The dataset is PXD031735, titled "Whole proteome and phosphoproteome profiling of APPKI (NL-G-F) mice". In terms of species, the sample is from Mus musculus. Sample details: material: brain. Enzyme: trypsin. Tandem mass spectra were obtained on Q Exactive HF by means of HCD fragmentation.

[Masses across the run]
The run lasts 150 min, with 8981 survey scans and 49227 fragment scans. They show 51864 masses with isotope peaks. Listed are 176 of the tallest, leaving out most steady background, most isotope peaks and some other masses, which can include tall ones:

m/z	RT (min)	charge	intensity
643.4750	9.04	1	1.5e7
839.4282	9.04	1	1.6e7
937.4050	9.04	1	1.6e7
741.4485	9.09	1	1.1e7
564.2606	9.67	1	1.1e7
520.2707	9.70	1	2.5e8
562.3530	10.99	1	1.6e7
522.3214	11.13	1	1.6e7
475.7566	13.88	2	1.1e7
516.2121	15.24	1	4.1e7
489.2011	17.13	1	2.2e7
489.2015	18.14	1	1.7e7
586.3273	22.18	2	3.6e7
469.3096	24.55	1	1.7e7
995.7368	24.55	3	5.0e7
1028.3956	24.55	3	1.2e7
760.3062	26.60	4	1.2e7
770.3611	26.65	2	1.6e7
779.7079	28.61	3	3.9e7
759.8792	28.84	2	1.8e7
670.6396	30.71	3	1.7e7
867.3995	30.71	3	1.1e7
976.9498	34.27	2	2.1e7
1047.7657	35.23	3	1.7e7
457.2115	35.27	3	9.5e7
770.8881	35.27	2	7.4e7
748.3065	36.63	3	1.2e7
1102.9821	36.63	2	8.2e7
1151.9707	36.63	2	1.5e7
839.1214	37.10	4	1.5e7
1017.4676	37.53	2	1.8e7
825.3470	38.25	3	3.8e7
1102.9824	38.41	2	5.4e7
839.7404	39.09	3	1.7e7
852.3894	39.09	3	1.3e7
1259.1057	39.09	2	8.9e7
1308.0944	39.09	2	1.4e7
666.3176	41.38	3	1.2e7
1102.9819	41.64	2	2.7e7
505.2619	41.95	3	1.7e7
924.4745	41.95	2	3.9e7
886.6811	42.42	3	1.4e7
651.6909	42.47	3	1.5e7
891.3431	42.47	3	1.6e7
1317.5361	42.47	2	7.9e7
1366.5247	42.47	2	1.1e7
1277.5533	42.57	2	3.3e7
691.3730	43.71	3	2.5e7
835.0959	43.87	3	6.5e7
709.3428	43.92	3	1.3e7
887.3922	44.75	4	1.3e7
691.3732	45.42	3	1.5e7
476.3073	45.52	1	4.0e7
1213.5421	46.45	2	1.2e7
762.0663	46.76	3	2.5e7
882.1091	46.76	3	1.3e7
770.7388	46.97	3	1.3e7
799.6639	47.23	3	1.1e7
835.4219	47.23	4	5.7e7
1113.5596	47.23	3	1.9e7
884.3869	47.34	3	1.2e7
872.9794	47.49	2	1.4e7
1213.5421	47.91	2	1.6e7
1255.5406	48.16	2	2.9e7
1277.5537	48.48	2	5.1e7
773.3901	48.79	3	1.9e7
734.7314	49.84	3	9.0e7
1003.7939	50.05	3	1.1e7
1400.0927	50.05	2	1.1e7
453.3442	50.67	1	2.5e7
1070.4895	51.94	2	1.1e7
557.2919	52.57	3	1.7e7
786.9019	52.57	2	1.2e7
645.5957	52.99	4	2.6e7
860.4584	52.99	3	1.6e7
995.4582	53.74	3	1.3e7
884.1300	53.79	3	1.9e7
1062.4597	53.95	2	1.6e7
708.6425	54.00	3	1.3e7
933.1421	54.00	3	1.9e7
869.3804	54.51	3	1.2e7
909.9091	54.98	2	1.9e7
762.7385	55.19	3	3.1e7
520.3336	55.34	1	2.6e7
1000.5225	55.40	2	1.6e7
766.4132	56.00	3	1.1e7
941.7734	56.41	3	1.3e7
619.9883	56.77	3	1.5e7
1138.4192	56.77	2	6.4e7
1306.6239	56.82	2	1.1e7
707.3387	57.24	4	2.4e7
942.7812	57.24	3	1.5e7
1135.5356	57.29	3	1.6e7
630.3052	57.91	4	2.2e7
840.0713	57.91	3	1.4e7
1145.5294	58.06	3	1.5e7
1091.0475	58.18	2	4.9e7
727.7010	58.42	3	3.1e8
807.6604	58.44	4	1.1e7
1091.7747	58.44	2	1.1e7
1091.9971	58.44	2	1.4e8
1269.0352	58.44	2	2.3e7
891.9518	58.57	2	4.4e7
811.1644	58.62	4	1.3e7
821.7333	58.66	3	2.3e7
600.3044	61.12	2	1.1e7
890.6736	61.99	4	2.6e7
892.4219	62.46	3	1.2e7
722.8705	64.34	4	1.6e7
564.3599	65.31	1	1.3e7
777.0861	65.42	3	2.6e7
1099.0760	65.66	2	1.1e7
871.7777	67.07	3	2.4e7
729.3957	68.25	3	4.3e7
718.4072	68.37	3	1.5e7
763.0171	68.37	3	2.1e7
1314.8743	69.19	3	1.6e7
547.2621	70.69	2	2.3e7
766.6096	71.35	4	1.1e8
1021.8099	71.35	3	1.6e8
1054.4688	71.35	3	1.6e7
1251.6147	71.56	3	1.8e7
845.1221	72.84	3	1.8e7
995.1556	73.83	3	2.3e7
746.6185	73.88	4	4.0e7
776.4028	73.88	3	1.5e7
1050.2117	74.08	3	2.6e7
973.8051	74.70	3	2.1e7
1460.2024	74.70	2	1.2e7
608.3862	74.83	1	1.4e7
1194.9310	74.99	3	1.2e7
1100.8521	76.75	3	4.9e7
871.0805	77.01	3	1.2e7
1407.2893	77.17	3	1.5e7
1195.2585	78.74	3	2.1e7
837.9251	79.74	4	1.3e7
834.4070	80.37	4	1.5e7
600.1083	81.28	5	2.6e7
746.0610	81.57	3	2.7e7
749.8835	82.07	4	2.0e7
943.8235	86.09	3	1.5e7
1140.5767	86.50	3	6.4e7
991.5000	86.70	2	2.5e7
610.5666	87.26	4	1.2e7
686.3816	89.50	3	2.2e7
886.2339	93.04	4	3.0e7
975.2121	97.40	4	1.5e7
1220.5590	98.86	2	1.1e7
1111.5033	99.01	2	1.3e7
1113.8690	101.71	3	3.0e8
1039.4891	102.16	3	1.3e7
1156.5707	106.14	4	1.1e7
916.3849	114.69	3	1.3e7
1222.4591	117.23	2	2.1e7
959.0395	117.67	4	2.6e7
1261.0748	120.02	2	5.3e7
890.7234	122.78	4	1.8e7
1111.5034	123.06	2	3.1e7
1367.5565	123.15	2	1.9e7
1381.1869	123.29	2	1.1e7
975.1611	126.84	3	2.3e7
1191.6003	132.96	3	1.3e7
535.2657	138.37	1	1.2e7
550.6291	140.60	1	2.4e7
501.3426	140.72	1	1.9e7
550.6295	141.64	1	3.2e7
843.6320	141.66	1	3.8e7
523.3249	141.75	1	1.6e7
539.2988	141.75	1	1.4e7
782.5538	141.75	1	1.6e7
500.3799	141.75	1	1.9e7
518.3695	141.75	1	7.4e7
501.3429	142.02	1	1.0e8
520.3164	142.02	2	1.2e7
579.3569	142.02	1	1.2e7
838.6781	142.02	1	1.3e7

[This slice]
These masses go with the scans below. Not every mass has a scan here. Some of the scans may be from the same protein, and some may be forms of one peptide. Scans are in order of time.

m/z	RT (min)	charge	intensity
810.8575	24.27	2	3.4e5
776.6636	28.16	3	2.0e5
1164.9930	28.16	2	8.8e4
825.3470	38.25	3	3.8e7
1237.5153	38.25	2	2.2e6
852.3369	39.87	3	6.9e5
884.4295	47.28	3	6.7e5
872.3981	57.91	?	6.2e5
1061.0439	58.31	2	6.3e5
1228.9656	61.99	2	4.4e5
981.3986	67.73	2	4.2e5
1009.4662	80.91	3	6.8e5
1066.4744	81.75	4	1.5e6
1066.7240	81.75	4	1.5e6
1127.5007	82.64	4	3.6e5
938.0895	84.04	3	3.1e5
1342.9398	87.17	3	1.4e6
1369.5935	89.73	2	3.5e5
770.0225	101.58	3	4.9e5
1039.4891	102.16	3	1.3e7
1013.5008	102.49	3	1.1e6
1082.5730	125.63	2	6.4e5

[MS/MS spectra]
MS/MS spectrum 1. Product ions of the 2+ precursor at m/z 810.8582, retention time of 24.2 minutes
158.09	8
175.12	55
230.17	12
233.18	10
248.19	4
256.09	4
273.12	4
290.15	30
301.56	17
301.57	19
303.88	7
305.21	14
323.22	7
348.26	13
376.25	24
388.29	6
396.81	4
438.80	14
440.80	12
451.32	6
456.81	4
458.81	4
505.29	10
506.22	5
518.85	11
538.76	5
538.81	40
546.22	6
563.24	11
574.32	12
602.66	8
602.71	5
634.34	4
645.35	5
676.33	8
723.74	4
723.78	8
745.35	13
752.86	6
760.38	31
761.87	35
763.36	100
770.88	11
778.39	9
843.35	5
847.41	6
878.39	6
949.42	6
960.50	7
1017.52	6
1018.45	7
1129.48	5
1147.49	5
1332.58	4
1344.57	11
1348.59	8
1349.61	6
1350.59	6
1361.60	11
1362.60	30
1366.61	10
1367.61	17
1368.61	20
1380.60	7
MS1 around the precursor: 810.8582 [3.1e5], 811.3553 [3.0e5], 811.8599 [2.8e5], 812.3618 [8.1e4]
Annotation: 175.12 y1+; 290.15 y2+; 506.22 y4+; 563.24 y5+; 676.33 y6+; 763.36 y7+; 878.39 y8+; 949.42 y9+; 376.25 b1+; 505.29 b2+; 158.09 y1-NH3+; 273.12 y2-NH3+; 546.22 y5-NH3+; 745.35 y7-H2O+; 1018.45 y10-H3PO4+; 1147.49 y11-H3PO4+; 574.32 b3-H3PO4+; 645.35 b4-H3PO4+; 760.38 b5-H3PO4+; 847.41 b6-H3PO4+; 960.50 b7-H3PO4+; 1017.52 b8-H3PO4+; 348.26 a1+; 761.87 precursor-H3PO4++; 305.21 whole tag
Putative IDs:
1. [TMTpro]-AES[Phospho]ADSLGSEDR (confidence 99%)
From: Anillin (Anln, Q8K298)

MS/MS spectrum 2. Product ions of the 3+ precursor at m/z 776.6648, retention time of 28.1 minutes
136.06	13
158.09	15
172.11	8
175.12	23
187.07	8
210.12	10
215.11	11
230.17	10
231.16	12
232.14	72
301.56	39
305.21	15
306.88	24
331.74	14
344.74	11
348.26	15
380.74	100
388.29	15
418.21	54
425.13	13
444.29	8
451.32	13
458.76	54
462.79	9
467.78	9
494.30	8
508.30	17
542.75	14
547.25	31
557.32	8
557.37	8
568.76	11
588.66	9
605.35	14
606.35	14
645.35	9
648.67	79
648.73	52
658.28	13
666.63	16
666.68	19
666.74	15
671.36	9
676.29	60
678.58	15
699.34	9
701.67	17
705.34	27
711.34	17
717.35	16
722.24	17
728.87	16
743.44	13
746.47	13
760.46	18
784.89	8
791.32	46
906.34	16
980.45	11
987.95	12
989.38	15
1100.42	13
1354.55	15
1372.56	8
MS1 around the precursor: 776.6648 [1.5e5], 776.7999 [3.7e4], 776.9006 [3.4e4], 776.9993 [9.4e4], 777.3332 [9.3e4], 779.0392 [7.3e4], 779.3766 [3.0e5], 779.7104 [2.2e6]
Annotation: 175.12 y1+; 232.14 y2+; 418.21 y4+; 547.25 y5+; 676.29 y6+; 791.32 y7+; 906.34 y8+; 231.16 b1++; 760.46 b4+; 380.74 b4++; 158.09 y1-NH3+; 215.11 y2-NH3+; 658.28 y6-H2O+; 989.38 y9-H3PO4+; 557.37 b2-NH3+; 743.44 b4-NH3+; 458.76 b6-H3PO4++; 508.30 b7-H3PO4++; 187.07 internal AD; 305.21 whole tag
Putative IDs:
1. [TMTpro]-RIADSS[Phospho]VQT[Phospho]DDEEGEGR (confidence 75%)
2. [TMTpro]-RIADS[Phospho]SVQT[Phospho]DDEEGEGR (confidence 25%)
The site of the modification is ambiguous.
From: Protein bassoon (Bsn, O88737)

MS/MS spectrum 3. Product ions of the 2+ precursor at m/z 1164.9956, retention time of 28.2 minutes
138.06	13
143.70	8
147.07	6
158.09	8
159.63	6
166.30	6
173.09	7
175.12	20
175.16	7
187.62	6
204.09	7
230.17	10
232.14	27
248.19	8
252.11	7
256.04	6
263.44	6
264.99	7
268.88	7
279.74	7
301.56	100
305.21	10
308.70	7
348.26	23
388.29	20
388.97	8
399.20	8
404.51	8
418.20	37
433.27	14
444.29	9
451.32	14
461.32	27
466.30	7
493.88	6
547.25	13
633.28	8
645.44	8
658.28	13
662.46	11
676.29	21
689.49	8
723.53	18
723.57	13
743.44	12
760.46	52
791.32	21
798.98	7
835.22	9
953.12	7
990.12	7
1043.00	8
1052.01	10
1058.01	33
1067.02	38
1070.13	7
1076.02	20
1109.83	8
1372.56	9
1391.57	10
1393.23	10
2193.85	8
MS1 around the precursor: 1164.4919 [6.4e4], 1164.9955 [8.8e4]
Annotation: 175.12 y1+; 232.14 y2+; 418.20 y4+; 547.25 y5+; 676.29 y6+; 791.32 y7+; 461.32 b1+; 645.44 b3+; 760.46 b4+; 158.09 y1-NH3+; 658.28 y6-H2O+; 743.44 b4-NH3+; 305.21 whole tag
Putative IDs:
1. [TMTpro]-RIADSS[Phospho]VQT[Phospho]DDEEGEGR selected as M+1 (confidence 35%)
2. [TMTpro]-RIADS[Phospho]S[Phospho]VQTDDEEGEGR selected as M+1 (confidence 35%)
3. [TMTpro]-RIADS[Phospho]SVQT[Phospho]DDEEGEGR selected as M+1 (confidence 30%)
The site of the modification is ambiguous.
From: Protein bassoon (Bsn, O88737)

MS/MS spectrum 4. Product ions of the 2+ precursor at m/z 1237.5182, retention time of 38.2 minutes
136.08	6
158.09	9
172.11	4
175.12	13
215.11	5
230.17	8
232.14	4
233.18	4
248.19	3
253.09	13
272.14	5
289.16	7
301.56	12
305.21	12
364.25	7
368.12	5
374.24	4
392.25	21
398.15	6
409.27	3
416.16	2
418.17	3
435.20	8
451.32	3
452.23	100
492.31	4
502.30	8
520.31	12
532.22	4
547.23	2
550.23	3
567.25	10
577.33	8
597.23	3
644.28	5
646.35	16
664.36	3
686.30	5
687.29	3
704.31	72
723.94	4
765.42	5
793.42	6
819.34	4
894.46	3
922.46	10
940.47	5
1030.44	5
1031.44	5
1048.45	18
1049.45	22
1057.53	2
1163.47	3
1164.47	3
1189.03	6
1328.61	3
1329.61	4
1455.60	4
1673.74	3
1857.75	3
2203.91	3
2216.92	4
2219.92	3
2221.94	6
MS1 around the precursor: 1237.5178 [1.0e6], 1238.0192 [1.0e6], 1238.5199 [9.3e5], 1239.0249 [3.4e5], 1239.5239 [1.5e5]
Annotation: 175.12 y1+; 232.14 y2+; 289.16 y3+; 452.23 y4+; 567.25 y5+; 704.31 y6+; 819.34 y7+; 1048.45 y9+; 1163.47 y10+; 392.25 b1+; 520.31 b2+; 577.33 b3+; 158.09 y1-NH3+; 215.11 y2-NH3+; 272.14 y3-NH3+; 435.20 y4-NH3+; 550.23 y5-NH3+; 686.30 y6-H2O+; 687.29 y6-NH3+; 1030.44 y9-H2O+; 502.30 b2-H2O+; 646.35 b4-H3PO4+; 793.42 b5-H3PO4+; 922.46 b6-H3PO4+; 1328.61 b9-H3PO4+; 364.25 a1+; 492.31 a2+; 253.09 internal DH; 368.12 internal DHD; 416.16 internal HDY; 136.08 Imm-Y; 305.21 whole tag; 1031.44 y9-H2O+ M+1; 1049.45 y9+ M+1; 1164.47 y10+ M+1; 1329.61 b9-H3PO4+ M+1
Putative IDs:
1. [TMTpro]-SQGS[Phospho]FEYQDTQDHDYGGR (confidence 70%)
2. [TMTpro]-SQGSFEY[Phospho]QDTQDHDYGGR (confidence 20%)
The site of the modification is ambiguous.
From: Protein bassoon (Bsn, O88737)

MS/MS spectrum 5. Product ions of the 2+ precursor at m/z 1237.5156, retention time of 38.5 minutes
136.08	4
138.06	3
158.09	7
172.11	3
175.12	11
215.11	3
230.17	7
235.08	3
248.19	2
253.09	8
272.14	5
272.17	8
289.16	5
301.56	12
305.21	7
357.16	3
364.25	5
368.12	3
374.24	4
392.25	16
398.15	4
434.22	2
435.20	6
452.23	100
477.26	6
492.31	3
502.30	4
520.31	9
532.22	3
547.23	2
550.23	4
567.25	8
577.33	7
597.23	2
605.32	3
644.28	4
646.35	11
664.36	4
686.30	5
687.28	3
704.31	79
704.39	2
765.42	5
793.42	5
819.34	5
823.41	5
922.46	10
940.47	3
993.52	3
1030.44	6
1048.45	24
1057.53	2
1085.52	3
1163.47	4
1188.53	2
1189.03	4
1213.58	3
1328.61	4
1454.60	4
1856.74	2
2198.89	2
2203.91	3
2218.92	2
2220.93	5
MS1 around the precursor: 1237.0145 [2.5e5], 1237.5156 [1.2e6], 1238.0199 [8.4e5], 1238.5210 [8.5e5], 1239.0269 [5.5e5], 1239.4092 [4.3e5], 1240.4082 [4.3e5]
Annotation: 175.12 y1+; 289.16 y3+; 452.23 y4+; 567.25 y5+; 704.31 y6+; 819.34 y7+; 1048.45 y9+; 1163.47 y10+; 1454.60 y12+; 392.25 b1+; 520.31 b2+; 577.33 b3+; 158.09 y1-NH3+; 215.11 y2-NH3+; 272.14 y3-NH3+; 434.22 y4-H2O+; 435.20 y4-NH3+; 550.23 y5-NH3+; 686.30 y6-H2O+; 687.28 y6-NH3+; 1030.44 y9-H2O+; 1856.74 y16-H3PO4+; 502.30 b2-H2O+; 646.35 b4-H3PO4+; 793.42 b5-H3PO4+; 922.46 b6-H3PO4+; 1085.52 b7-H3PO4+; 1213.58 b8-H3PO4+; 1328.61 b9-H3PO4+; 364.25 a1+; 492.31 a2+; 1188.53 precursor-H3PO4++; 253.09 internal DH; 368.12 internal DHD; 136.08 Imm-Y; 305.21 whole tag; 1189.03 precursor-H3PO4++ M+1
Putative IDs:
1. [TMTpro]-SQGS[Phospho]FEYQDTQDHDYGGR (confidence 99%)
From: Protein bassoon (Bsn, O88737)

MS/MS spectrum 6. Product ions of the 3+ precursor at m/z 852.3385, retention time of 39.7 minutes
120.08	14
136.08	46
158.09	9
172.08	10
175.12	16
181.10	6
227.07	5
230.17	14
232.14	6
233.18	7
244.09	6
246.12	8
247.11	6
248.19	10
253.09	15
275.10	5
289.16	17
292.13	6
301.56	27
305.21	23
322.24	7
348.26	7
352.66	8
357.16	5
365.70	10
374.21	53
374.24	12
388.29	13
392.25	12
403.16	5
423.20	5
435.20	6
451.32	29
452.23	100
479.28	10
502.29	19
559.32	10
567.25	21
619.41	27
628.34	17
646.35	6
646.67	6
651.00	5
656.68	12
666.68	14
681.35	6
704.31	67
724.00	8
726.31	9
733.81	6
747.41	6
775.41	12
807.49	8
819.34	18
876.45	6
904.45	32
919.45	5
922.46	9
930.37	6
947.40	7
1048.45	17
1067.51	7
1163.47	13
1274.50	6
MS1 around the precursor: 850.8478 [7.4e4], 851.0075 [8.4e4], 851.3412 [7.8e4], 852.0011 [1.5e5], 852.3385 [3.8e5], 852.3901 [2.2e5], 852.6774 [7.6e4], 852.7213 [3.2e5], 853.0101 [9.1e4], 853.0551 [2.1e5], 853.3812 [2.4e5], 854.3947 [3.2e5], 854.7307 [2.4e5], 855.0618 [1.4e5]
Annotation: 175.12 y1+; 232.14 y2+; 289.16 y3+; 452.23 y4+; 567.25 y5+; 704.31 y6+; 352.66 y6++; 819.34 y7+; 947.40 y8+; 1048.45 y9+; 1163.47 y10+; 158.09 y1-NH3+; 435.20 y4-NH3+; 930.37 y8-NH3+; 1274.50 y11-NH3+; 502.29 b2-H3PO4+; 559.32 b3-H3PO4+; 646.35 b4-H3PO4+; 726.31 b4-H2O+; 922.46 b6-H3PO4+; 244.09 internal QD; 253.09 internal DH; 292.13 internal GSF; 120.08 Imm-F; 136.08 Imm-Y; 305.21 whole tag
Putative IDs:
1. [TMTpro]-S[Phospho]QGSFEY[Phospho]QDTQDHDYGGR selected as M+1 (confidence 90%)
2. [TMTpro]-SQGS[Phospho]FEY[Phospho]QDTQDHDYGGR selected as M+1 (confidence 5%)
The site of the modification is ambiguous.
From: Protein bassoon (Bsn, O88737)

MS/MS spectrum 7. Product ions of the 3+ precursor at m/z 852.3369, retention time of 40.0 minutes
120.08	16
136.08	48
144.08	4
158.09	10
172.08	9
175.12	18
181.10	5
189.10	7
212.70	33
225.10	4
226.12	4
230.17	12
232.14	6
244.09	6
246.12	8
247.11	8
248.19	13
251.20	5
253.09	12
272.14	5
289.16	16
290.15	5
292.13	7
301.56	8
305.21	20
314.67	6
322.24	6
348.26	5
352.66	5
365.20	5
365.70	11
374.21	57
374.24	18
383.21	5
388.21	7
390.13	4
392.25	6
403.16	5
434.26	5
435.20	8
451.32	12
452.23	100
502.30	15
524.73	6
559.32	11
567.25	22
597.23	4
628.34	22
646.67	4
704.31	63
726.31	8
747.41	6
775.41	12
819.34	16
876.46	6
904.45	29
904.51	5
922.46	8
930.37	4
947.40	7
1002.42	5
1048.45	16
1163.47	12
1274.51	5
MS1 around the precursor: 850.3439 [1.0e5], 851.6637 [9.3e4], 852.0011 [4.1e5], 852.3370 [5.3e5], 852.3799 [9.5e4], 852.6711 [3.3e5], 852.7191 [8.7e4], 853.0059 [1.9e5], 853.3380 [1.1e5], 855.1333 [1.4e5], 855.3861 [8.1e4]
Annotation: 175.12 y1+; 232.14 y2+; 289.16 y3+; 452.23 y4+; 567.25 y5+; 704.31 y6+; 352.66 y6++; 819.34 y7+; 947.40 y8+; 1048.45 y9+; 524.73 y9++; 1163.47 y10+; 158.09 y1-NH3+; 272.14 y3-NH3+; 435.20 y4-NH3+; 930.37 y8-NH3+; 1274.51 y11-NH3+; 502.30 b2-H3PO4+; 559.32 b3-H3PO4+; 726.31 b4-H3PO4+; 1002.42 b6-H3PO4+; 225.10 internal DH-CO; 244.09 internal QD; 253.09 internal DH; 292.13 internal YQ; 120.08 Imm-F; 136.08 Imm-Y; 305.21 whole tag
Putative IDs:
1. [TMTpro]-S[Phospho]QGS[Phospho]FEYQDTQDHDYGGR selected as M+1 (confidence 60%)
2. [TMTpro]-S[Phospho]QGSFEY[Phospho]QDTQDHDYGGR selected as M+1 (confidence 40%)
The site of the modification is ambiguous.
From: Protein bassoon (Bsn, O88737)

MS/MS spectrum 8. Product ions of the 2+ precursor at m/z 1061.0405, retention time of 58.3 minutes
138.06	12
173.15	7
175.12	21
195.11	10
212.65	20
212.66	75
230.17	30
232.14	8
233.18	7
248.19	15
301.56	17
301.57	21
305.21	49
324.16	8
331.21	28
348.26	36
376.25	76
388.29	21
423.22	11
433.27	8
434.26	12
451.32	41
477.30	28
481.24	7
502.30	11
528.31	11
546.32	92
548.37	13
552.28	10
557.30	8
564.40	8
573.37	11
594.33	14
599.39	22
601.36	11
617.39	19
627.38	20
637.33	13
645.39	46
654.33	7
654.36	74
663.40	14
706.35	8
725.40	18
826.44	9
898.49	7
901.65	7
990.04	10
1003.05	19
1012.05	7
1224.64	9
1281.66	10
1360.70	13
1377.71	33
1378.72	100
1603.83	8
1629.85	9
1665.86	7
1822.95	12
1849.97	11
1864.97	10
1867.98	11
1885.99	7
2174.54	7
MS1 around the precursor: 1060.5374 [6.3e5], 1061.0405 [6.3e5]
Annotation: 175.12 y1+; 232.14 y2+; 331.21 y3+; 557.30 y5+; 654.36 y6+; 725.40 y7+; 826.44 y8+; 1377.71 y14+; 376.25 b1+; 477.30 b2+; 637.33 y6-NH3+; 546.32 b3-H3PO4+; 645.39 b4-H3PO4+; 348.26 a1+; 324.16 internal PPE; 423.22 internal PPEV; 481.24 internal PGPTQ; 552.28 internal PGPTQA; 305.21 whole tag; 1378.72 y14+ M+1
Putative IDs:
1. [TMTpro]-ATS[Phospho]VPGPTQATAPPEVGR selected as M+1 (confidence 95%)
From: Protein bassoon (Bsn, O88737)

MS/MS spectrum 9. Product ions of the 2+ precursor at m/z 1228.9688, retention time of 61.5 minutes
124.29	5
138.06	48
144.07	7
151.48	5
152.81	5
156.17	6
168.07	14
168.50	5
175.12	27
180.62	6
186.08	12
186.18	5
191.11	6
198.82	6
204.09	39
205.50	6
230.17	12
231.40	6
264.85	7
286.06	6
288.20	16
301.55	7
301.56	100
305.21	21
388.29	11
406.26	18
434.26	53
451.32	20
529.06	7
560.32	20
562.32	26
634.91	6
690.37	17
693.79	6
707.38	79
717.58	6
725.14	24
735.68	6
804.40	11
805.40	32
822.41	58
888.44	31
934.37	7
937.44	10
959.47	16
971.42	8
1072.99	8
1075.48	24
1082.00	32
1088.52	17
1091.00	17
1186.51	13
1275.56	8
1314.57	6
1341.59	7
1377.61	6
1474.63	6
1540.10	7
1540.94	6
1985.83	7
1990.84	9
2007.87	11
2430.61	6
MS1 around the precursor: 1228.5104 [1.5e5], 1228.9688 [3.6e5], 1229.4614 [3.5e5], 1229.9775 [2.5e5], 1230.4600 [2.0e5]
Annotation: 175.12 y1+; 288.20 y2+; 560.32 y5+; 707.38 y6+; 822.41 y7+; 937.44 y8+; 434.26 b1+; 562.32 b2+; 690.37 b3+; 805.40 b4+; 804.40 y7-H2O+; 888.44 b5-H3PO4+; 959.47 b6-H3PO4+; 1088.52 b7-H3PO4+; 406.26 a1+; 305.21 whole tag
Putative IDs:
1. [TMTpro]-EQQDT[Phospho]AES[Phospho]S[Phospho]DDFGSQLR (confidence 98%)
From: Protein bassoon (Bsn, O88737)

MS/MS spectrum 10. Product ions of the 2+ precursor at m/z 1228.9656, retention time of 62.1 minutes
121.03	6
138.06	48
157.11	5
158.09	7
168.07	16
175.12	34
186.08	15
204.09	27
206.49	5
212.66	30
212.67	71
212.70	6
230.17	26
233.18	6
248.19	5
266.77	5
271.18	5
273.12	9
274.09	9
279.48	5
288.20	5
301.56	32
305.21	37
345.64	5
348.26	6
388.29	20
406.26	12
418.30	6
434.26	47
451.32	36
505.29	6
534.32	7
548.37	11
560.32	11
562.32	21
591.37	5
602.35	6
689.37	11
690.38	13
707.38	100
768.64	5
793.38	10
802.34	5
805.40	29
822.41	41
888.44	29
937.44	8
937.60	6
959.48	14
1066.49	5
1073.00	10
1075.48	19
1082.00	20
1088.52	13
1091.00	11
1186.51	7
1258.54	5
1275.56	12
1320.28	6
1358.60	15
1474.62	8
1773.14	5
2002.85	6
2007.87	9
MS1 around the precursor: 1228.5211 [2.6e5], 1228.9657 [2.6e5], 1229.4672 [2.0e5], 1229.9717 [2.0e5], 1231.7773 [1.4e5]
Same precursor as scan 9. Recurring here: scan 9's b3+, b4+, y1+, y2+, y5+, y6+, y7+ and y8+.
Annotation: 175.12 y1+; 288.20 y2+; 560.32 y5+; 707.38 y6+; 822.41 y7+; 937.44 y8+; 434.26 b1+; 562.32 b2+; 690.38 b3+; 805.40 b4+; 1186.51 b7+; 157.11 y1-H2O+; 158.09 y1-NH3+; 271.18 y2-NH3+; 689.37 y6-H2O+; 888.44 b5-H3PO4+; 959.48 b6-H3PO4+; 1088.52 b7-H3PO4+; 406.26 a1+; 534.32 a2+; 273.12 internal GSQ; 305.21 whole tag
Putative IDs:
1. [TMTpro]-EQQDT[Phospho]AES[Phospho]S[Phospho]DDFGSQLR (confidence 98%)
From: Protein bassoon (Bsn, O88737)

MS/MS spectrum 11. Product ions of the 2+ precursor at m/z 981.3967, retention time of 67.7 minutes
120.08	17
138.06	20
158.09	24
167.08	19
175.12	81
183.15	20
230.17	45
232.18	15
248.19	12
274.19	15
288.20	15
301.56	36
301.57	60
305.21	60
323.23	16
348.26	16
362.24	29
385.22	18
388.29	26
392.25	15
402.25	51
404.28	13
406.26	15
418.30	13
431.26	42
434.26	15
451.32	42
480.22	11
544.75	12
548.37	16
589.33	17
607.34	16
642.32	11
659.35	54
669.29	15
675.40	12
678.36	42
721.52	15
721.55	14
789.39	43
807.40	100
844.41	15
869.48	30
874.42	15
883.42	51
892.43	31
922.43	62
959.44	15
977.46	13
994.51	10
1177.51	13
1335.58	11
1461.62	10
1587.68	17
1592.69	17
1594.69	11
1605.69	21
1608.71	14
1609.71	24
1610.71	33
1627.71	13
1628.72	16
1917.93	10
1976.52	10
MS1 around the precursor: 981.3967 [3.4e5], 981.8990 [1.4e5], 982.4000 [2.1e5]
Annotation: 175.12 y1+; 288.20 y2+; 402.25 y3+; 678.36 y5+; 807.40 y6+; 922.43 y7+; 362.24 b1+; 158.09 y1-NH3+; 385.22 y3-NH3+; 789.39 y6-H2O+; 1177.51 y10-H3PO4+; 1335.58 y12-H3PO4+; 431.26 b2-H3PO4+; 589.33 b4-H3PO4+; 669.29 b4-H2O+; 120.08 Imm-F; 305.21 whole tag
Putative IDs:
1. [TMTpro]-GS[Phospho]GTAS[Phospho]DDEFENLR (confidence 95%)
From: E3 ubiquitin-protein ligase HUWE1 (Huwe1, Q7TMY8)

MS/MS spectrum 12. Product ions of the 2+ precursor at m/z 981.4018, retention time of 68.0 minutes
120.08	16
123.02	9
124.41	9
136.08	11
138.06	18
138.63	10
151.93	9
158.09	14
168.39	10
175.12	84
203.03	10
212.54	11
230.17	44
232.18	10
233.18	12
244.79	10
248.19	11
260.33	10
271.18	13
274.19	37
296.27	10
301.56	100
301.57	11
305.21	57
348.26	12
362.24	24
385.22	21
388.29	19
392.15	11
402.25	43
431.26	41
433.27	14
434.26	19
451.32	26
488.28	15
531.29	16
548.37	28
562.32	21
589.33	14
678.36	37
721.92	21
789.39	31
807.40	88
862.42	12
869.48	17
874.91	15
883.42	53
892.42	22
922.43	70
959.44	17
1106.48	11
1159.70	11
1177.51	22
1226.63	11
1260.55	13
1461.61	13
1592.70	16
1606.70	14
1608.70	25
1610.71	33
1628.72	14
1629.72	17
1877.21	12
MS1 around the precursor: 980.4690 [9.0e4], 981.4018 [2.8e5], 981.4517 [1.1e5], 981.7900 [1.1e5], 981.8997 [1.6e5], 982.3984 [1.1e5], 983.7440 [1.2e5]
The same precursor as scan 11 and at about the same time. Shared peaks include scan 11's b1+, y1+, y3+, y5+, y6+ and y7+.
Annotation: 175.12 y1+; 402.25 y3+; 531.29 y4+; 678.36 y5+; 807.40 y6+; 922.43 y7+; 362.24 b1+; 158.09 y1-NH3+; 271.18 y2-NH3+; 385.22 y3-NH3+; 789.39 y6-H2O+; 1106.48 y9-H3PO4+; 1177.51 y10-H3PO4+; 431.26 b2-H3PO4+; 488.28 b3-H3PO4+; 589.33 b4-H3PO4+; 392.15 internal DEF; 120.08 Imm-F; 305.21 whole tag
Putative IDs:
1. [TMTpro]-GS[Phospho]GTAS[Phospho]DDEFENLR (confidence 95%)
From: E3 ubiquitin-protein ligase HUWE1 (Huwe1, Q7TMY8)

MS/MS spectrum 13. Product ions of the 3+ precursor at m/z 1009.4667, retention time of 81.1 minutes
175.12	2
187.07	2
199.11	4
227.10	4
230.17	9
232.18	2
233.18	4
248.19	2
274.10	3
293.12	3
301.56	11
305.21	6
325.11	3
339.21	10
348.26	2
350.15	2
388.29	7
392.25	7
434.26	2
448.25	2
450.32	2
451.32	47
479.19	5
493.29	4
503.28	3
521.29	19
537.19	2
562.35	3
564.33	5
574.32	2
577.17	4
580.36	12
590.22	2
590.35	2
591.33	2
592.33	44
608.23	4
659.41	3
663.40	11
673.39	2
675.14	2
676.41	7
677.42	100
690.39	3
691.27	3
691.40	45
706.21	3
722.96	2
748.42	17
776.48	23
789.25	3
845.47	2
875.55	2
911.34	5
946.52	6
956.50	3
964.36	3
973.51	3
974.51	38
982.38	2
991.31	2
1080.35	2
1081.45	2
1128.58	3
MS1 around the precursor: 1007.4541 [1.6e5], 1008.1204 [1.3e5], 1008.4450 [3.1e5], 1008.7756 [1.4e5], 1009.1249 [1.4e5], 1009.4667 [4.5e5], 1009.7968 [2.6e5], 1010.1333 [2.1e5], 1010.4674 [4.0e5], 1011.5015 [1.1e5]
Annotation: 451.32 y1+; 580.36 y2+; 677.42 y3+; 339.21 y3++; 776.48 y4+; 875.55 y5+; 392.25 b1+; 521.29 b2+; 592.33 b3+; 691.40 b4+; 748.42 b5+; 845.47 b6+; 974.51 b7+; 1128.58 b9+; 562.35 y2-H2O+; 659.41 y3-H2O+; 503.28 b2-H2O+; 574.32 b3-H2O+; 673.39 b4-H2O+; 956.50 b7-H2O+; 493.29 a2+; 564.33 a3+; 663.40 a4+; 946.52 a7+; 187.07 internal GE; 199.11 internal PE-CO; 227.10 internal PE; 274.10 internal SGE; 305.21 whole tag
Putative IDs:
1. [TMTpro]-SEAVGPEPGS[Phospho]SGEETS[Phospho]DAVVPEK[TMTpro] (confidence 25%)
2. [TMTpro]-SEAVGPEPGSS[Phospho]GEETS[Phospho]DAVVPEK[TMTpro] (confidence 20%)
3. [TMTpro]-SEAVGPEPGS[Phospho]SGEET[Phospho]SDAVVPEK[TMTpro] (confidence 15%)
4. [TMTpro]-SEAVGPEPGSSGEET[Phospho]S[Phospho]DAVVPEK[TMTpro] (confidence 15%)
5. another sequence or form (confidence 25%)
The site of the modification is ambiguous.
From: Protein FAM13C (Fam13c, Q9DBR2), if the peptide is right

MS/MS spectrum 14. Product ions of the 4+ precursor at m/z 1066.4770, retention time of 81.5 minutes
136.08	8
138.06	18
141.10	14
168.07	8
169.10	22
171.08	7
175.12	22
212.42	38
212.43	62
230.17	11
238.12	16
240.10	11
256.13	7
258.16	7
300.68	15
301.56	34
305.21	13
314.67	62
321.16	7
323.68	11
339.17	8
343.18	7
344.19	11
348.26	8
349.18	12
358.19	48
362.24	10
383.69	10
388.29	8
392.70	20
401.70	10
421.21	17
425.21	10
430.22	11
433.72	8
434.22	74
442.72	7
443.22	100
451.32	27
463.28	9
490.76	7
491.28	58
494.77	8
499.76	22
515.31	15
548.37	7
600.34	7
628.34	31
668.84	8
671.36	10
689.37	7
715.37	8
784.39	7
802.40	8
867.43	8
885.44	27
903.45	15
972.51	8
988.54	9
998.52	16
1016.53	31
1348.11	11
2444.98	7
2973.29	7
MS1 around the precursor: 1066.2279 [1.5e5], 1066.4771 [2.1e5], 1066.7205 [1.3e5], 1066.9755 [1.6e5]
Annotation: 175.12 y1+; 515.31 y4+; 258.16 y4++; 689.37 y6+; 362.24 b1+; 491.28 b2+; 628.34 b3+; 314.67 b3++; 715.37 b4+; 358.19 b4++; 802.40 b5+; 401.70 b5++; 903.45 b6+; 1016.53 b7+; 671.36 y6-H2O+; 349.18 b4-H2O++; 784.39 b5-H2O+; 392.70 b5-H2O++; 885.44 b6-H2O+; 443.22 b6-H2O++; 998.52 b7-H2O+; 499.76 b7-H2O++; 463.28 a2+; 600.34 a3+; 988.54 a7+; 141.10 internal PA-CO; 169.10 internal PA; 238.12 internal PAS-H2O; 256.13 internal PAS; 136.08 Imm-Y; 305.21 whole tag
Putative IDs:
1. [TMTpro]-GEHSSTLPAST[Phospho]PSYTSGTS[Phospho]PTSLSSLEEDSDSSPSRR selected as M+1 (confidence 10%)
2. [TMTpro]-GEHSSTLPAS[Phospho]T[Phospho]PSYTSGTSPTSLSSLEEDSDSSPSRR selected as M+1 (confidence 5%)
3. [TMTpro]-GEHSSTLPAST[Phospho]PSYTSGTSPTSLSSLEEDS[Phospho]DSSPSRR selected as M+1 (confidence 5%)
4. [TMTpro]-GEHSSTLPAS[Phospho]TPSYTSGTS[Phospho]PTSLSSLEEDSDSSPSRR selected as M+1 (confidence 5%)
5. another sequence or form (confidence 75%)
The site of the modification is ambiguous.
From: Protein bassoon (Bsn, O88737), if the peptide is right

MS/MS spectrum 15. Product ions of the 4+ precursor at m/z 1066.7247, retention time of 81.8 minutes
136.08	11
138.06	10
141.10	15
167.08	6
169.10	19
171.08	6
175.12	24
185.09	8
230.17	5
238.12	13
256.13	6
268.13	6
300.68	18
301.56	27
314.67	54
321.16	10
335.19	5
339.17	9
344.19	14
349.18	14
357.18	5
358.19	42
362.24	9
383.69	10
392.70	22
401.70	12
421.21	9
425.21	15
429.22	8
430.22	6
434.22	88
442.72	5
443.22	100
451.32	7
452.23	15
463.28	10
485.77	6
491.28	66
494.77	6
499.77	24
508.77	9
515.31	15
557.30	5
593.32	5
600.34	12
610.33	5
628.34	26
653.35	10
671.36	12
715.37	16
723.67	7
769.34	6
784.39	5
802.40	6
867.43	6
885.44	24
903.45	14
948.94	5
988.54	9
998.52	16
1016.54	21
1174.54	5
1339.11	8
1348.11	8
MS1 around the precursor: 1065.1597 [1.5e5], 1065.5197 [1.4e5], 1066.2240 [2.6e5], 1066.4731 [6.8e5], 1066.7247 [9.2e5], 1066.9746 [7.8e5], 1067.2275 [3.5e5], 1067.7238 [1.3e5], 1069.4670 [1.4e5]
Annotation: 175.12 y1+; 515.31 y4+; 769.34 y6+; 362.24 b1+; 491.28 b2+; 628.34 b3+; 314.67 b3++; 715.37 b4+; 358.19 b4++; 802.40 b5+; 401.70 b5++; 903.45 b6+; 452.23 b6++; 1016.54 b7+; 508.77 b7++; 557.30 b8++; 671.36 y6-H3PO4+; 610.33 b3-H2O+; 349.18 b4-H2O++; 784.39 b5-H2O+; 392.70 b5-H2O++; 885.44 b6-H2O+; 443.22 b6-H2O++; 998.52 b7-H2O+; 499.77 b7-H2O++; 463.28 a2+; 600.34 a3+; 988.54 a7+; 141.10 internal PA-CO; 167.08 internal PS-H2O; 169.10 internal PA; 185.09 internal PS; 238.12 internal PAS-H2O; 256.13 internal PAS; 136.08 Imm-Y
Putative IDs:
1. [TMTpro]-GEHSSTLPAST[Phospho]PSYTSGTSPTSLSSLEEDSDSS[Phospho]PSRR selected as M+2 (confidence 20%)
2. [TMTpro]-GEHSSTLPASTPSYTSGTS[Phospho]PTSLSSLEEDSDSS[Phospho]PSRR selected as M+2 (confidence 15%)
3. [TMTpro]-GEHSSTLPAS[Phospho]TPSYTSGTSPTSLSSLEEDSDSS[Phospho]PSRR selected as M+2 (confidence 10%)
4. [TMTpro]-GEHSSTLPAST[Phospho]PSYTSGTSPTSLSSLEEDSDS[Phospho]SPSRR selected as M+2 (confidence 5%)
5. another sequence or form (confidence 50%)
The site of the modification is ambiguous.
From: Protein bassoon (Bsn, O88737), if the peptide is right

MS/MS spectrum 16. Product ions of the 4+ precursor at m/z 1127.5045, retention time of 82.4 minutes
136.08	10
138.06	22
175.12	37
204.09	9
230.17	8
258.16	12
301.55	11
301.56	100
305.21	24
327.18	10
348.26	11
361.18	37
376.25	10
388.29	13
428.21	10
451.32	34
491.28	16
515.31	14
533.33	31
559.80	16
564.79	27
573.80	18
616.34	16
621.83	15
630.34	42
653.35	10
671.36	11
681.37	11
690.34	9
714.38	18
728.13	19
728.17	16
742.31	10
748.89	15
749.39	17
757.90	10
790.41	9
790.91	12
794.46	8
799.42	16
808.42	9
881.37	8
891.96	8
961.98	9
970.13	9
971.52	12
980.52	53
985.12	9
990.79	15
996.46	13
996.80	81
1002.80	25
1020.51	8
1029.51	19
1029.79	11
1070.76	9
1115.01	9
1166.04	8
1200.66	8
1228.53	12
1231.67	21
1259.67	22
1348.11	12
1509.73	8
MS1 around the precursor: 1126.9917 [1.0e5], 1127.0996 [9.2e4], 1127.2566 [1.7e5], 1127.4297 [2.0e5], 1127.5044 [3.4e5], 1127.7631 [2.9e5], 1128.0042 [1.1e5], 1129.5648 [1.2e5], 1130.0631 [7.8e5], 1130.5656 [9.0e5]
Annotation: 175.12 y1+; 515.31 y4+; 258.16 y4++; 573.80 b8++; 1259.67 b9+; 630.34 b9++; 714.38 b11++; 757.90 b12++; 808.42 b13++; 671.36 y6-H3PO4+; 564.79 b8-H2O++; 748.89 b12-H2O++; 799.42 b13-H2O++; 891.96 b15-NH3++; 1231.67 a9+; 136.08 Imm-Y; 305.21 whole tag; 749.39 b12-H2O++ M+1
Putative IDs:
1. [TMTpro]-SRGEHSSTLPASTPSYTSGTSPTSLS[Phospho]SLEEDSDSS[Phospho]PSRR selected as M+2 (confidence 20%)
2. [TMTpro]-SRGEHSSTLPASTPSYTSGTSPTSLSS[Phospho]LEEDSDSS[Phospho]PSRR selected as M+2 (confidence 20%)
3. another sequence or form (confidence 60%)
The site of the modification is ambiguous.
From: Protein bassoon (Bsn, O88737), if the peptide is right

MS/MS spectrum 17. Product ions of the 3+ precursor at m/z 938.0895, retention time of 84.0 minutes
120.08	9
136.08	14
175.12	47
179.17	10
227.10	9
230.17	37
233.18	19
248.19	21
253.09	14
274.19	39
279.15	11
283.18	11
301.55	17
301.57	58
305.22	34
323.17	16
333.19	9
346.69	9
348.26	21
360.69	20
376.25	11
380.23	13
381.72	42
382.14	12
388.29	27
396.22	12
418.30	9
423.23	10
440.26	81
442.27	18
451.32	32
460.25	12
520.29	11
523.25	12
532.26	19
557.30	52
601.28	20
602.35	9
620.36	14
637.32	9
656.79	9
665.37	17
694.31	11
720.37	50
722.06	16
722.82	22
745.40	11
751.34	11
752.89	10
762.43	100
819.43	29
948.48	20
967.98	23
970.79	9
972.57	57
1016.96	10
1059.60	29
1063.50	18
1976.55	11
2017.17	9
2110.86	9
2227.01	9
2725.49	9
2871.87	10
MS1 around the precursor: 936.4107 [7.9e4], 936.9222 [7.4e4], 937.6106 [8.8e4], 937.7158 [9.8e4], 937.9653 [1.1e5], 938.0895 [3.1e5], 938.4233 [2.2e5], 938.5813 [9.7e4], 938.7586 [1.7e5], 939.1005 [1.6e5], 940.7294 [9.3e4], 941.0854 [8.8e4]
Annotation: 175.12 y1+; 440.26 y4+; 665.37 y6+; 333.19 y6++; 762.43 y7+; 381.72 y7++; 972.57 y9+; 1059.60 y10+; 442.27 b1+; 557.30 b2+; 279.15 b2++; 720.37 b3+; 360.69 b3++; 819.43 b4+; 948.48 b5+; 1063.50 b6+; 532.26 b6++; 423.23 y4-NH3+; 745.40 y7-NH3+; 523.25 b6-H2O++; 323.17 internal PPQ; 136.08 Imm-Y; 305.22 whole tag
Putative IDs:
1. [TMTpro]-HDYVEDS[Phospho]S[Phospho]EGGLSPLPPQPPAR (confidence 65%)
2. [TMTpro]-HDYVEDSS[Phospho]EGGLS[Phospho]PLPPQPPAR (confidence 15%)
3. [TMTpro]-HDYVEDS[Phospho]SEGGLS[Phospho]PLPPQPPAR (confidence 15%)
The site of the modification is ambiguous.
From: Protein bassoon (Bsn, O88737)

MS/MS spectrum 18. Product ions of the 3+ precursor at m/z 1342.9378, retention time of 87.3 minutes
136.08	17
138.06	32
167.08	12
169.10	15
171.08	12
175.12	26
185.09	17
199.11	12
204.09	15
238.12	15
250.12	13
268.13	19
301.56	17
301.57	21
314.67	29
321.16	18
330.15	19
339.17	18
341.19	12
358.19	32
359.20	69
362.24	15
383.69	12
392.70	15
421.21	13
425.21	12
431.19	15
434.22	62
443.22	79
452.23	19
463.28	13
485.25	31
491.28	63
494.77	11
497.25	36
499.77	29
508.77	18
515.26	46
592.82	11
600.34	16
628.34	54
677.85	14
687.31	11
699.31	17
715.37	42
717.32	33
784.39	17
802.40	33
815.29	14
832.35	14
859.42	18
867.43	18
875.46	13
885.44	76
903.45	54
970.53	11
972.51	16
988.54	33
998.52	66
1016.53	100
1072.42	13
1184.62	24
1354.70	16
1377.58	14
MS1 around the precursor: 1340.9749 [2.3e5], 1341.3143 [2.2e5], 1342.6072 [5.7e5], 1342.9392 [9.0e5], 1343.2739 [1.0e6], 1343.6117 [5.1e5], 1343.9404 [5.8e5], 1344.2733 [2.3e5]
Annotation: 175.12 y1+; 359.20 y3+; 815.29 y7+; 362.24 b1+; 491.28 b2+; 628.34 b3+; 314.67 b3++; 715.37 b4+; 358.19 b4++; 802.40 b5+; 903.45 b6+; 452.23 b6++; 1016.53 b7+; 508.77 b7++; 1184.62 b9+; 592.82 b9++; 341.19 y3-H2O+; 515.26 y5-H3PO4+; 717.32 y7-H3PO4+; 832.35 y8-H3PO4+; 1377.58 y13-H3PO4+; 784.39 b5-H2O+; 392.70 b5-H2O++; 885.44 b6-H2O+; 443.22 b6-H2O++; 998.52 b7-H2O+; 499.77 b7-H2O++; 1354.70 b11-H2O+; 677.85 b11-H2O++; 463.28 a2+; 600.34 a3+; 875.46 a6+; 988.54 a7+; 167.08 internal PS-H2O; 169.10 internal PA; 185.09 internal PS; 199.11 internal TP; 136.08 Imm-Y
Putative IDs:
1. [TMTpro]-GEHSSTLPASTPSYTSGTSPTSLSSLEEDSDSS[Phospho]PSR selected as M+1 (confidence 80%)
2. [TMTpro]-GEHSSTLPASTPSYTSGTSPTSLSSLEEDSDS[Phospho]SPSR selected as M+1 (confidence 5%)
The site of the modification is ambiguous.
From: Protein bassoon (Bsn, O88737)

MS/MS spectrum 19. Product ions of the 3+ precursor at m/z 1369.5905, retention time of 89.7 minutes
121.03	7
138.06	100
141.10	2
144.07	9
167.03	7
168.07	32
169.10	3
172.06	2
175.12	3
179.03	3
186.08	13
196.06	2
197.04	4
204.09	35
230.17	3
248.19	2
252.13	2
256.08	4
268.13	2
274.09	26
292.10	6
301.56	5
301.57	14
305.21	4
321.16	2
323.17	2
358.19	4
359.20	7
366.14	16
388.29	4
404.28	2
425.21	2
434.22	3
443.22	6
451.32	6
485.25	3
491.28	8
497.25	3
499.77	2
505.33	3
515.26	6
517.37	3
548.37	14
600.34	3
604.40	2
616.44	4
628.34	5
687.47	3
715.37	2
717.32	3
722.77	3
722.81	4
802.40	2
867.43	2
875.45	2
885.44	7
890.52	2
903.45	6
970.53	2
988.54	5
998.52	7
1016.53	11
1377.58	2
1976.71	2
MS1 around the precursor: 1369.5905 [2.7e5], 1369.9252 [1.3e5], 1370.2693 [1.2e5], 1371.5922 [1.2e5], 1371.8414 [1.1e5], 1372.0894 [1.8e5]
Annotation: 175.12 y1+; 359.20 y3+; 491.28 b2+; 628.34 b3+; 715.37 b4+; 358.19 b4++; 802.40 b5+; 903.45 b6+; 1016.53 b7+; 515.26 y5-H3PO4+; 717.32 y7-H3PO4+; 1377.58 y13-H3PO4+; 885.44 b6-H2O+; 443.22 b6-H2O++; 998.52 b7-H2O+; 499.77 b7-H2O++; 600.34 a3+; 875.45 a6+; 988.54 a7+; 305.21 whole tag
Putative IDs:
1. [TMTpro]-GEHSSTLPAST[Phospho]PSYTSGTSPTSLSSLEEDSDSS[Phospho]PSR selected as M+1 (confidence 55%)
2. [TMTpro]-GEHSSTLPAS[Phospho]TPSYTSGTSPTSLSSLEEDSDSS[Phospho]PSR selected as M+1 (confidence 20%)
3. [TMTpro]-GEHSSTLPAST[Phospho]PSYTSGTSPTSLSSLEEDSDS[Phospho]SPSR selected as M+1 (confidence 10%)
4. another sequence or form (confidence 15%)
The site of the modification is ambiguous.
From: Protein bassoon (Bsn, O88737)

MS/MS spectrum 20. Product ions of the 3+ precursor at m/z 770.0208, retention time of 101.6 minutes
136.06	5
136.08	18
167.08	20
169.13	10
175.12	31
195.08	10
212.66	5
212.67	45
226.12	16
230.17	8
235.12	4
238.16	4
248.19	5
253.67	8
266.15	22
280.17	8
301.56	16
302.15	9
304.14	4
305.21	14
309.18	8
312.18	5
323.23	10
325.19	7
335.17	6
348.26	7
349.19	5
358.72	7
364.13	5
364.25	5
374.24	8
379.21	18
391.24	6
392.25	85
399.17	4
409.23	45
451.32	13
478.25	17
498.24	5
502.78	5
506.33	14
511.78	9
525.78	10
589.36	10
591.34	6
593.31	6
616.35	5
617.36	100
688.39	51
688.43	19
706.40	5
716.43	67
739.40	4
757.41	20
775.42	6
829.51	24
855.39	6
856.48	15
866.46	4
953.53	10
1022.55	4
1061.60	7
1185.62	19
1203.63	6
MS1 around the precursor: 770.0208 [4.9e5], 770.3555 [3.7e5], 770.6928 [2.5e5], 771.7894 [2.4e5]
Annotation: 175.12 y1+; 312.18 y2+; 409.23 y3+; 392.25 b1+; 617.36 b3+; 716.43 b4+; 829.51 b5+; 478.25 y4-H3PO4+; 591.34 y5-H3PO4+; 688.39 y6-H3PO4+; 855.39 y7-H3PO4+; 1061.60 b7-H3PO4+; 364.25 a1+; 589.36 a3+; 688.43 a4+; 226.12 internal PQ; 235.12 internal PH; 325.19 internal PQV; 364.13 internal S[Phospho]PV; 136.08 Imm-Y; 305.21 whole tag
Putative IDs:
1. [TMTpro]-SPQVLYS[Phospho]PVS[Phospho]PLS[Phospho]PHR (confidence 90%)
2. [TMTpro]-SPQVLY[Phospho]S[Phospho]PVSPLS[Phospho]PHR (confidence 5%)
The site of the modification is ambiguous.
From: Protein bassoon (Bsn, O88737)

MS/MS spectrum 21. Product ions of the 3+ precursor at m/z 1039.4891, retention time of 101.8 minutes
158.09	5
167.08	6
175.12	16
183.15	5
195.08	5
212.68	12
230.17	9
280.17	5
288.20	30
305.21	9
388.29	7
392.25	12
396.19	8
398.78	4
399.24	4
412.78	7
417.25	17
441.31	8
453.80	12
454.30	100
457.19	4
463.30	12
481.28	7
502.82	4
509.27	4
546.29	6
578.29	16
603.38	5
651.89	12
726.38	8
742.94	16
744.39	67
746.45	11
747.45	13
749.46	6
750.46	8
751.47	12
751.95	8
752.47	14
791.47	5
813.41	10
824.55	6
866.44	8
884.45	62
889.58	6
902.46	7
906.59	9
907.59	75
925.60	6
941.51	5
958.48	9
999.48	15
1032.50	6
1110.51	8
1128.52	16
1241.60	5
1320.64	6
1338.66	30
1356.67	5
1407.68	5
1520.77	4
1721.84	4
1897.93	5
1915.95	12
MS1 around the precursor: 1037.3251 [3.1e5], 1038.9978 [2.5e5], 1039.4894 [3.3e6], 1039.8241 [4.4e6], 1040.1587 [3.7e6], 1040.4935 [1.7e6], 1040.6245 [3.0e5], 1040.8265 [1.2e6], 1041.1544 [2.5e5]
Annotation: 175.12 y1+; 288.20 y2+; 417.25 y3+; 546.29 y4+; 744.39 y6+; 392.25 b1+; 824.55 b2+; 412.78 b2++; 158.09 y1-NH3+; 399.24 y3-H2O+; 726.38 y6-H2O+; 813.41 y7-H3PO4+; 884.45 y8-H3PO4+; 999.48 y9-H3PO4+; 1128.52 y10-H3PO4+; 1241.60 y11-H3PO4+; 1338.66 y12-H3PO4+; 907.59 b3-H3PO4+; 454.30 b3-H3PO4++; 502.82 b4-H3PO4++; 651.89 b7-H3PO4++; 396.19 internal PPSN; 457.19 internal PTEE; 509.27 internal PPSNL; 305.21 whole tag
Putative IDs:
1. [TMTpro]-SK[TMTpro]T[Phospho]PPSNLS[Phospho]PIEDAS[Phospho]PTEELR (confidence 80%)
2. [TMTpro]-SK[TMTpro]TPPS[Phospho]NLS[Phospho]PIEDAS[Phospho]PTEELR (confidence 20%)
The site of the modification is ambiguous.
From: Protein bassoon (Bsn, O88737)

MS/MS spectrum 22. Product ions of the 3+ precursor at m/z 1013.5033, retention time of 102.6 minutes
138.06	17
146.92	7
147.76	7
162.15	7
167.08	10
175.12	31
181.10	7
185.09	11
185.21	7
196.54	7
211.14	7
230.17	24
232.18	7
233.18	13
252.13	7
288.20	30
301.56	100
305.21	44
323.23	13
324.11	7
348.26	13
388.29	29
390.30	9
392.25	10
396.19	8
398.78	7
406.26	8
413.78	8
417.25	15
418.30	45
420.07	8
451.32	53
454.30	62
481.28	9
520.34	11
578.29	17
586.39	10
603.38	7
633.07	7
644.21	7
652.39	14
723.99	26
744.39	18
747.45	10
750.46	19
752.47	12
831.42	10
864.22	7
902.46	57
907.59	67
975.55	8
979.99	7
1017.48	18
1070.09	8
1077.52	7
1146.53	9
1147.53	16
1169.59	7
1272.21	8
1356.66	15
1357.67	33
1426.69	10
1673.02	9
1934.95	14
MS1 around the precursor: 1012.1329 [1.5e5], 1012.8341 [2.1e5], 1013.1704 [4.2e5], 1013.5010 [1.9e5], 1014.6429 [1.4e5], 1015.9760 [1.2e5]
Annotation: 175.12 y1+; 288.20 y2+; 417.25 y3+; 744.39 y6+; 831.42 y7+; 902.46 y8+; 1017.48 y9+; 1146.53 y10+; 1356.66 y12+; 392.25 b1+; 907.59 b3-H3PO4+; 454.30 b3-H3PO4++; 396.19 internal PPSN; 305.21 whole tag; 1147.53 y10+ M+1; 1357.67 y12+ M+1
Putative IDs:
1. [TMTpro]-SK[TMTpro]T[Phospho]PPSNLS[Phospho]PIEDASPTEELR selected as M+2 (confidence 80%)
2. [TMTpro]-SK[TMTpro]T[Phospho]PPS[Phospho]NLSPIEDASPTEELR selected as M+2 (confidence 15%)
The site of the modification is ambiguous.
From: Protein bassoon (Bsn, O88737)

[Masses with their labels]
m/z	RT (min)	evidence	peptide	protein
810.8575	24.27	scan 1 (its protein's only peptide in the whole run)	[TMTpro]-AES[Phospho]ADSLGSEDR	Anln (rests on one peptide)
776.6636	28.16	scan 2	[TMTpro]-RIADSS[Phospho]VQT[Phospho]DDEEGEGR (site uncertain)	Bsn
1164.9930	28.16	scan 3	[TMTpro]-RIADSS[Phospho]VQT[Phospho]DDEEGEGR selected as M+1 (site uncertain)	Bsn
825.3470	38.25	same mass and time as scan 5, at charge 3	[TMTpro]-SQGS[Phospho]FEYQDTQDHDYGGR	Bsn
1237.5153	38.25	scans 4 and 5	[TMTpro]-SQGS[Phospho]FEYQDTQDHDYGGR	Bsn
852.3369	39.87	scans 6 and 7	[TMTpro]-S[Phospho]QGSFEY[Phospho]QDTQDHDYGGR selected as M+1 (site uncertain)	Bsn
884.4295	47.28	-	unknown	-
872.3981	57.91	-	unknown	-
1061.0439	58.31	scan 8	[TMTpro]-ATS[Phospho]VPGPTQATAPPEVGR selected as M+1	Bsn
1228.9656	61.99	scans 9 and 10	[TMTpro]-EQQDT[Phospho]AES[Phospho]S[Phospho]DDFGSQLR	Bsn
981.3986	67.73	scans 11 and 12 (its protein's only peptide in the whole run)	[TMTpro]-GS[Phospho]GTAS[Phospho]DDEFENLR	Huwe1 (rests on one peptide)
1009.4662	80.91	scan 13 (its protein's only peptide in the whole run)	[TMTpro]-SEAVGPEPGS[Phospho]SGEETS[Phospho]DAVVPEK[TMTpro] (only a guess)	Fam13c, if the peptide is right (rests on one peptide)
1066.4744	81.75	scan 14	[TMTpro]-GEHSSTLPAST[Phospho]PSYTSGTS[Phospho]PTSLSSLEEDSDSSPSRR selected as M+1 (only a guess)	Bsn, if the peptide is right
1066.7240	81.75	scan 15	[TMTpro]-GEHSSTLPAST[Phospho]PSYTSGTSPTSLSSLEEDSDSS[Phospho]PSRR selected as M+2 (only a guess)	Bsn, if the peptide is right
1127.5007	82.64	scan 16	[TMTpro]-SRGEHSSTLPASTPSYTSGTSPTSLS[Phospho]SLEEDSDSS[Phospho]PSRR selected as M+2 (only a guess)	Bsn, if the peptide is right
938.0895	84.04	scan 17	[TMTpro]-HDYVEDS[Phospho]S[Phospho]EGGLSPLPPQPPAR (site uncertain)	Bsn
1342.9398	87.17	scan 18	[TMTpro]-GEHSSTLPASTPSYTSGTSPTSLSSLEEDSDSS[Phospho]PSR selected as M+1 (site uncertain)	Bsn
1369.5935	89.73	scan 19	[TMTpro]-GEHSSTLPAST[Phospho]PSYTSGTSPTSLSSLEEDSDSS[Phospho]PSR selected as M+1 (site uncertain)	Bsn
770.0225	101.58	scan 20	[TMTpro]-SPQVLYS[Phospho]PVS[Phospho]PLS[Phospho]PHR (site uncertain)	Bsn
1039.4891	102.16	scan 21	[TMTpro]-SK[TMTpro]T[Phospho]PPSNLS[Phospho]PIEDAS[Phospho]PTEELR (site uncertain)	Bsn
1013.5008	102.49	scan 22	[TMTpro]-SK[TMTpro]T[Phospho]PPSNLS[Phospho]PIEDASPTEELR selected as M+2 (site uncertain)	Bsn
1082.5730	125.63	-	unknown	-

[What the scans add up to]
- Scans 2, 3, 4, 5, 6, 7, 8, 9, 10, 17, 18, 19, 20, 21 and 22: 8 peptides of Protein bassoon (Bsn, O88737). These scans cover residues 282-299, 810-848, 987-1022, 1100-1120, 1233-1250, 2587-2603 and 2799-2814 of its 3942 residues. Scans 14, 15 and 16 may belong here too.